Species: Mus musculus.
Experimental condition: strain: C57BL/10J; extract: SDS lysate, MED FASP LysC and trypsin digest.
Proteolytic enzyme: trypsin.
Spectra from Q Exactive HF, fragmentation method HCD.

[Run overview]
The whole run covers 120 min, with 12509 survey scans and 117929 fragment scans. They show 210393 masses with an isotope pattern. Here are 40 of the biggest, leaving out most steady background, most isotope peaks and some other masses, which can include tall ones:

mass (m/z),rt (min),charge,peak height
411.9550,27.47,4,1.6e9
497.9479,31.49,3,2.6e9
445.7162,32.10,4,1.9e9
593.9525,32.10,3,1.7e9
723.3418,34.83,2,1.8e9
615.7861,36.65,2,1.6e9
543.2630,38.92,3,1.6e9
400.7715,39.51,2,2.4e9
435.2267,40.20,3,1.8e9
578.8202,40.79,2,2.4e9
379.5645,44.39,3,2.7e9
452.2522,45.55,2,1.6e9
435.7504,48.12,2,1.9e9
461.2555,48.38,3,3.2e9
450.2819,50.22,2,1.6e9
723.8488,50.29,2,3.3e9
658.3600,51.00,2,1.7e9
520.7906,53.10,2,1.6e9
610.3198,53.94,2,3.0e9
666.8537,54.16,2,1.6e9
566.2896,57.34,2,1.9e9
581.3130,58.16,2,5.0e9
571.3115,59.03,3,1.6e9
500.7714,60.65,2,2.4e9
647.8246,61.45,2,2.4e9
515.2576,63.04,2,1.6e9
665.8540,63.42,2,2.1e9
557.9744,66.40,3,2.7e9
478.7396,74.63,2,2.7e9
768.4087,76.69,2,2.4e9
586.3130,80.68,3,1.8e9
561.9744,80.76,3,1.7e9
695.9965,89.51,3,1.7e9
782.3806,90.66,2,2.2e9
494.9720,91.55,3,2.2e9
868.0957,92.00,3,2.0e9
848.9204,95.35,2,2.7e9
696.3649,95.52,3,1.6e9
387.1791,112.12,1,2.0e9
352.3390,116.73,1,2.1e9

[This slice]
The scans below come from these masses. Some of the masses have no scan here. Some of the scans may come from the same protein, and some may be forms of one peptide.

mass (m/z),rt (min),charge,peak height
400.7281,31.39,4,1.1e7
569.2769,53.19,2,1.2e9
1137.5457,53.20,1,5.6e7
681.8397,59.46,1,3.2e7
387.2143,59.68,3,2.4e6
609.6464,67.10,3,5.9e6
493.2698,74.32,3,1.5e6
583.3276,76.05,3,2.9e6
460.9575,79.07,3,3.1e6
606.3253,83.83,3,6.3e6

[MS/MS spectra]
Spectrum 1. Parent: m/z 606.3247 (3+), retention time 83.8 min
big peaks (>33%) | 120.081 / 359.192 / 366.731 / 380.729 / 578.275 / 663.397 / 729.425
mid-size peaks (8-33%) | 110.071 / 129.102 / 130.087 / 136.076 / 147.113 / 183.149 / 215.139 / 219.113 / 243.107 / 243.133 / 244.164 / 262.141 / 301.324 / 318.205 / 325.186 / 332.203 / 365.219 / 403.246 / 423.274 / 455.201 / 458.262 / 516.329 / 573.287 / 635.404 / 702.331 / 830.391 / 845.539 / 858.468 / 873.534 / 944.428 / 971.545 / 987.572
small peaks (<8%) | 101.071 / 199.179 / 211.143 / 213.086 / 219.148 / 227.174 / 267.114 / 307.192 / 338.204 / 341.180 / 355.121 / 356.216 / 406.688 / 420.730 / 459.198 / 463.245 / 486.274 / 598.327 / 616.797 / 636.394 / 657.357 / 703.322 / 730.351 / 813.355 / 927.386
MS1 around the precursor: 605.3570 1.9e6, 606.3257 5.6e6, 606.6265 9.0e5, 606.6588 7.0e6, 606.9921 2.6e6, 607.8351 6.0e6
Candidate: FVRLFPLNQEDVPDK (near certain)
Source protein: Translation initiation factor eIF2B subunit alpha (Eif2b1, Q99LC8)
Identified fragments: 101.071 [immonium Q]; 120.081 [immonium F]; 129.102 [y1-H2O]; 130.087 [y1-NH3]; 147.113 [y1]; 183.149 [internal PL-CO]; 211.143 [internal PL]; 213.086 [internal PD]; 219.148 [a2]; 243.107 [internal NQ]; 262.141 [y2]; 325.186 [internal PLN]; 332.203 [b5^2+]; 341.180 [y3-H2O]; 359.192 [y3]; 380.729 [b6^2+]; 403.246 [b3]; 406.688 [y7-H2O^2+]; 458.262 [y4]; 516.329 [b4]; 573.287 [y5]; 635.404 [a5]; 663.397 [b5]; 702.331 [y6]; 813.355 [y7-NH3]; 830.391 [y7]; 845.539 [a7]; 873.534 [b7]; 944.428 [y8]; 987.572 [b8]

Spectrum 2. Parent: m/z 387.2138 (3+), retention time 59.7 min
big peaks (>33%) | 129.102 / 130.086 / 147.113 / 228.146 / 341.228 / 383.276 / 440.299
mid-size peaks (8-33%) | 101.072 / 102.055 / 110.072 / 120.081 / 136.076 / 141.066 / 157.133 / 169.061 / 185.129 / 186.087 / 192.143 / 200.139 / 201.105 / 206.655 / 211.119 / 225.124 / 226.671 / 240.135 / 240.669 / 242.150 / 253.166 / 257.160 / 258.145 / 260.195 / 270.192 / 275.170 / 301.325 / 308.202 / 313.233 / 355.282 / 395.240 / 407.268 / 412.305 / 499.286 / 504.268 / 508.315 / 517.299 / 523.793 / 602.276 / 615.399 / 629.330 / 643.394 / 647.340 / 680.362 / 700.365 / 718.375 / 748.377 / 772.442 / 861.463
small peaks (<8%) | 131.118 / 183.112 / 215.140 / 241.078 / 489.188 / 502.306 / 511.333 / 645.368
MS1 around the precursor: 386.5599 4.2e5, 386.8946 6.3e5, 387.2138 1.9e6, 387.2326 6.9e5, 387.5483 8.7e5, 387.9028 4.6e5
Candidate: IANLCHTFIK (near certain)
Source protein: Translation initiation factor eIF2B subunit alpha (Eif2b1, Q99LC8)
Identified fragments: 110.072 [immonium H]; 120.081 [immonium F]; 129.102 [y1-H2O]; 130.086 [y1-NH3]; 147.113 [y1]; 157.133 [a2]; 185.129 [b2]; 260.195 [y2]; 407.268 [y3]; 489.188 [internal CHTF]; 508.315 [y4]; 645.368 [y5]; 748.377 [y6]; 861.463 [y7]
Another precursor seems to contribute: IRLPYELQK, charge 3, m/z 387.23; its peaks: 270.192 [b2]; 275.170 [y2]; 383.276 [b3]; 517.299 [y4]; 643.394 [b5]; 680.362 [y5]

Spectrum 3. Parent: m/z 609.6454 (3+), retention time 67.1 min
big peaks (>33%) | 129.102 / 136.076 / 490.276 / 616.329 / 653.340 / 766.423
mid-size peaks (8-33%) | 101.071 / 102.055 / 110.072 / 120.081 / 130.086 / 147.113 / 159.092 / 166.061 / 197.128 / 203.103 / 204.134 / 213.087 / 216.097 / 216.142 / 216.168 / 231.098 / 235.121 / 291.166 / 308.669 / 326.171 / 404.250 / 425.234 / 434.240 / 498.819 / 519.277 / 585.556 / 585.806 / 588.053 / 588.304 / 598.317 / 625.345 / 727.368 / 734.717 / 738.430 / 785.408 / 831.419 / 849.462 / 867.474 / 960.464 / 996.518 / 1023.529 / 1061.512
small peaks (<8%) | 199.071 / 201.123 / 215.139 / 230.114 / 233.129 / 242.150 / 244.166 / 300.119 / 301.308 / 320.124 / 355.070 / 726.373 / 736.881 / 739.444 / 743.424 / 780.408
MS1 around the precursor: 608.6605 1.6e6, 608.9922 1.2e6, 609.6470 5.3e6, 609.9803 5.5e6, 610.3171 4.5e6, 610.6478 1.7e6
Candidate: RFSVYITESQPDLSGK (near certain)
Source protein: Translation initiation factor eIF2B subunit alpha (Eif2b1, Q99LC8)
Identified fragments: 101.071 [immonium Q]; 102.055 [immonium E]; 120.081 [immonium F]; 129.102 [y1-H2O]; 130.086 [y1-NH3]; 136.076 [immonium Y]; 147.113 [y1]; 197.128 [internal IT-H2O]; 201.123 [internal LS]; 203.103 [internal TE-CO]; 204.134 [y2]; 213.087 [internal PD]; 215.139 [internal IT]; 216.097 [internal SQ]; 231.098 [internal TE]; 291.166 [y3]; 308.669 [y6^2+]; 326.171 [internal PDL]; 404.250 [y4]; 425.234 [b7-H2O^2+]; 434.240 [b7^2+]; 490.276 [b4]; 519.277 [y5]; 598.317 [y6-H2O]; 616.329 [y6]; 625.345 [a5]; 653.340 [b5]; 726.373 [y7-H2O]; 727.368 [y7-NH3]; 738.430 [a6]; 766.423 [b6]; 831.419 [y8]; 849.462 [b7-H2O]; 867.474 [b7]; 960.464 [y9]; 996.518 [b8]; 1061.512 [y10]

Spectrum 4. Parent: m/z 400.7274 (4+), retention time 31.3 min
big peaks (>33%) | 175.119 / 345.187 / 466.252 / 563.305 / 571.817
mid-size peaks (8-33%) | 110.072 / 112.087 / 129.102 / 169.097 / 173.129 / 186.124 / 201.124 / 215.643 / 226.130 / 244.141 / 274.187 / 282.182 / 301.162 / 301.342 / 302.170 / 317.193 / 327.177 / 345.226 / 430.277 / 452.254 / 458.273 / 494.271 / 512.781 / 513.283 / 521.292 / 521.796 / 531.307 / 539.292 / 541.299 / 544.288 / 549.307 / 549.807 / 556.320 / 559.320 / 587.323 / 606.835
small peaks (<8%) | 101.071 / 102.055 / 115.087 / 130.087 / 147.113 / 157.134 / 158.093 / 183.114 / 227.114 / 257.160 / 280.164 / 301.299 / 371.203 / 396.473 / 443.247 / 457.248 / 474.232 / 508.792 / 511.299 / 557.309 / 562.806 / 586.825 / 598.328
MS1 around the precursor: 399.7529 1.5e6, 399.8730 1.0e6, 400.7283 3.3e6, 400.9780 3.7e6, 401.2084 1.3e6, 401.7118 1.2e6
Candidate: RSTITSREIQT(-18.01)AVR (very likely)
Source protein: Histone H2B type 1-C/E/G (H2bc4, Q6ZWY9) (or a close relative)
Identified fragments: 101.071 [immonium Q]; 102.055 [immonium E]; 112.087 [immonium R-NH3]; 158.093 [y1-NH3]; 175.119 [y1]; 226.130 [b2-H2O]; 227.114 [b2-NH3]; 244.141 [b2]; 257.160 [y2-NH3]; 274.187 [y2]; 280.164 [b5^2+]; 302.170 [internal STI]; 317.193 [a3]; 327.177 [b3-H2O]; 345.187 [b3]; 345.226 [y3]; 396.473 [precursor-NH3^4+]; 430.277 [a4]; 457.248 [b8-H2O^2+]; 458.273 [b4]; 466.252 [b8^2+]; 474.232 [internal TSRE]; 512.781 [y9-NH3^2+]; 513.283 [y9-NH3^2+ isotope]; 521.292 [y9^2+]; 521.796 [y9^2+ isotope]; 539.292 [y5-NH3]; 556.320 [y5]; 559.320 [b5]; 563.305 [y10-NH3^2+]; 571.817 [y10^2+]; 586.825 [b10^2+]; 587.323 [b10^2+ isotope]

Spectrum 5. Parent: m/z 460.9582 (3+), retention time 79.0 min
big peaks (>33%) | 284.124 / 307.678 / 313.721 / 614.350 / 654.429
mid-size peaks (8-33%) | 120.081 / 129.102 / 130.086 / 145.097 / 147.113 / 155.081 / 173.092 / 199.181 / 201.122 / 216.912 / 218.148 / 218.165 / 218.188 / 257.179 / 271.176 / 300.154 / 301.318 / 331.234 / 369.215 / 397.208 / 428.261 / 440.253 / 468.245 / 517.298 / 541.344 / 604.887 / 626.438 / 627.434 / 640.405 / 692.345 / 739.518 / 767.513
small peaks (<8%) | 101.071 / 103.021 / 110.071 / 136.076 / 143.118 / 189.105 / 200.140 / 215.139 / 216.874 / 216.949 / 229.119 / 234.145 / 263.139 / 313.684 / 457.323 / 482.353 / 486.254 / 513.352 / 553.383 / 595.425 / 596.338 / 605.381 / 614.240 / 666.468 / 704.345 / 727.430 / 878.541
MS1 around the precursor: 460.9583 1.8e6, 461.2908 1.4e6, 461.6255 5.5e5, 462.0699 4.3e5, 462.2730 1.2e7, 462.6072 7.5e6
Candidate: TAVRLLLPGELAK (near certain)
Source protein: Histone H2B type 1-C/E/G (H2bc4, Q6ZWY9) (or a close relative)
Identified fragments: 129.102 [y1-H2O]; 130.086 [y1-NH3]; 145.097 [a2]; 147.113 [y1]; 155.081 [b2-H2O]; 173.092 [b2]; 200.140 [y2-H2O]; 201.122 [y2-NH3]; 218.148 [y2]; 271.176 [b5^2+]; 284.124 [internal PGE]; 300.154 [internal GEL]; 307.678 [y6^2+]; 331.234 [y3]; 397.208 [internal LPGE]; 428.261 [b4]; 468.245 [internal PGELA]; 513.352 [a5]; 517.298 [y5]; 541.344 [b5]; 596.338 [y6-H2O]; 604.887 [y11^2+]; 614.350 [y6]; 626.438 [a6]; 640.405 [y12^2+]; 654.429 [b6]; 727.430 [y7]; 739.518 [a7]; 767.513 [b7]

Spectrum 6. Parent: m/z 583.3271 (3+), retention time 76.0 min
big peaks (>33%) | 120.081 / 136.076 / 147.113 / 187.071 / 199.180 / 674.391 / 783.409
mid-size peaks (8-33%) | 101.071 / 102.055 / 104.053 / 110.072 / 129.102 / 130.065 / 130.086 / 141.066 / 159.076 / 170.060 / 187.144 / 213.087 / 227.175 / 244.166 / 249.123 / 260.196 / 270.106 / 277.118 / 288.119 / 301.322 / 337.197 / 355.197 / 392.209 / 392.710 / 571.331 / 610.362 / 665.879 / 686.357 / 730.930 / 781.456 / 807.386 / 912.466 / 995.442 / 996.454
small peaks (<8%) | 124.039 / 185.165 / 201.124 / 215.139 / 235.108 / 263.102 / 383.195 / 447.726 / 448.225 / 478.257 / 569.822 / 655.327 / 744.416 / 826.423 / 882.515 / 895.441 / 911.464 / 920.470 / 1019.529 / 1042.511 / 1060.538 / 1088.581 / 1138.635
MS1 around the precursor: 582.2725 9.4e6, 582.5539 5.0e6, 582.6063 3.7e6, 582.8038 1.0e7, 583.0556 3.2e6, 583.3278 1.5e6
Candidate: GETLQGLRANLTYAIK (very likely)
Source protein: Translation initiation factor eIF2B subunit alpha (Eif2b1, Q99LC8)
Identified fragments: 101.071 [immonium Q]; 102.055 [immonium E]; 129.102 [y1-H2O]; 130.086 [y1-NH3]; 136.076 [immonium Y]; 147.113 [y1]; 159.076 [a2]; 187.071 [b2]; 260.196 [y2]; 270.106 [b3-H2O]; 288.119 [b3]; 383.195 [b4-H2O]; 610.362 [y11^2+]; 665.879 [y12-NH3^2+]; 674.391 [y12^2+]; 730.930 [y13^2+]; 781.456 [y14^2+]

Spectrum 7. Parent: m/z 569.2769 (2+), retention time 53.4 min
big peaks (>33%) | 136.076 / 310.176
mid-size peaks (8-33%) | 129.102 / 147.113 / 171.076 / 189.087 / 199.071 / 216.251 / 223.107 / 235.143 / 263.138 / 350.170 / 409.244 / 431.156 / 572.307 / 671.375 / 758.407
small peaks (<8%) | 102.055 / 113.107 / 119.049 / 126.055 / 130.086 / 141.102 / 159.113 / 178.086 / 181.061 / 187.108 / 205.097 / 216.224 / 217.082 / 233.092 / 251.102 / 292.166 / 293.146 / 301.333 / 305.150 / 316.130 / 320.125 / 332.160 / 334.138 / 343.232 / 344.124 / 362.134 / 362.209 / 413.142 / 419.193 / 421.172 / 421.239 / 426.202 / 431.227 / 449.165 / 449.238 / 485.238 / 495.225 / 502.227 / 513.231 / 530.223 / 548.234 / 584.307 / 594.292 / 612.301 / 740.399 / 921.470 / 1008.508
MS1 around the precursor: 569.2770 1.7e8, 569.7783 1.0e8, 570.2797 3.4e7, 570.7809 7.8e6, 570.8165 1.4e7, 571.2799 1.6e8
Candidate: ESYSVYVYK (near certain)
Source protein: Histone H2B type 1-C/E/G (H2bc4, Q6ZWY9) (or a close relative)
Identified fragments: 102.055 [a1]; 129.102 [y1-H2O]; 130.086 [y1-NH3]; 136.076 [immonium Y]; 147.113 [y1]; 159.113 [internal SV-CO]; 187.108 [internal SV]; 189.087 [a2]; 199.071 [b2-H2O]; 217.082 [b2]; 223.107 [internal SY-CO]; 233.092 [internal SY-H2O]; 235.143 [internal VY-CO]; 251.102 [internal SY]; 263.138 [internal VY]; 292.166 [y2-H2O]; 293.146 [y2-NH3]; 310.176 [y2]; 332.160 [internal YSV-H2O]; 350.170 [internal YSV]; 362.134 [b3-H2O]; 362.209 [internal VYV]; 409.244 [y3]; 426.202 [internal YVY]; 449.165 [b4-H2O]; 449.238 [internal SVYV]; 513.231 [internal YSVY]; 548.234 [b5-H2O]; 572.307 [y4]; 671.375 [y5]; 740.399 [y6-H2O]; 758.407 [y6]; 921.470 [y7]; 1008.508 [y8]

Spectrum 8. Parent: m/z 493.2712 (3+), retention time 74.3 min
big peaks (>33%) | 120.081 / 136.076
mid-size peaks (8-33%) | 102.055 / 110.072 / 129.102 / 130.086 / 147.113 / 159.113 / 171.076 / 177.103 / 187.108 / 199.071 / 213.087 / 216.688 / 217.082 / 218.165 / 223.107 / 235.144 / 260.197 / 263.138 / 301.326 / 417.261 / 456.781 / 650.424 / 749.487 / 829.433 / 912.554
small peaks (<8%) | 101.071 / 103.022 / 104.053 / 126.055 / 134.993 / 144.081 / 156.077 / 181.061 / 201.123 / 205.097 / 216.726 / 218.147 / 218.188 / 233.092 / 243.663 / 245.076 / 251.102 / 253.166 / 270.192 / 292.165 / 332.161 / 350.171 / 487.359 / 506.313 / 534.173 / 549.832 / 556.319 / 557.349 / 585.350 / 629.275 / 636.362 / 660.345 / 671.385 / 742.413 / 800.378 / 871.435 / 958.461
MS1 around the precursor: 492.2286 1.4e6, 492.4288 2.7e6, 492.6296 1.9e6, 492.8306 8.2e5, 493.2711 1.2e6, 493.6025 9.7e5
Compared with scan 7, this peptide measures about 340.25 Da heavier. Shared peaks include scan 7's b2 and y1. Moved by the same mass: scan 7's y2 to 650.424 (y5 here), y3 to 749.487 (y6 here), y4 to 912.554 (y7 here).
Candidate: ESYSVYVYKVLK (near certain)
Source protein: Histone H2B type 1-C/E/G (H2bc4, Q6ZWY9) (or a close relative)
Identified fragments: 102.055 [a1]; 129.102 [y1-H2O]; 130.086 [y1-NH3]; 136.076 [immonium Y]; 147.113 [y1]; 199.071 [b2-H2O]; 217.082 [b2]; 260.197 [y2]; 332.161 [internal YSV-H2O]; 350.171 [internal YSV]; 456.781 [y7^2+]; 487.359 [y4]; 506.313 [y8^2+]; 549.832 [y9^2+]; 650.424 [y5]; 749.487 [y6]; 912.554 [y7]

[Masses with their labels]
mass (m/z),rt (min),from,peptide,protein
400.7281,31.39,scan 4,RSTITSREIQT(-18.01)AVR,H2bc4 (or a close relative)
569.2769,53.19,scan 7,ESYSVYVYK,H2bc4 (or a close relative)
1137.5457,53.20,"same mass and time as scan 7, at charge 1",ESYSVYVYK,H2bc4 (or a close relative)
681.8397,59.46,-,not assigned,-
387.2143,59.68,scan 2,IANLCHTFIK,Eif2b1
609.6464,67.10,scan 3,RFSVYITESQPDLSGK,Eif2b1
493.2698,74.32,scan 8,ESYSVYVYKVLK,H2bc4 (or a close relative)
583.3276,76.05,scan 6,GETLQGLRANLTYAIK,Eif2b1
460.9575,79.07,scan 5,TAVRLLLPGELAK,H2bc4 (or a close relative)
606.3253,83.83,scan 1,FVRLFPLNQEDVPDK,Eif2b1

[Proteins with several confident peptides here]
- Scans 1, 2, 3 and 6: 4 peptides of Translation initiation factor eIF2B subunit alpha (Eif2b1, Q99LC8). These scans cover residues 39-54, 111-120, 147-162 and 235-249 of its 305 residues.
- Scans 4, 5, 7 and 8: 4 peptides of Histone H2B type 1-C/E/G (H2bc4, Q6ZWY9). These scans cover residues 36-47 and 87-109 of its 126 residues. Each could also come from a close relative.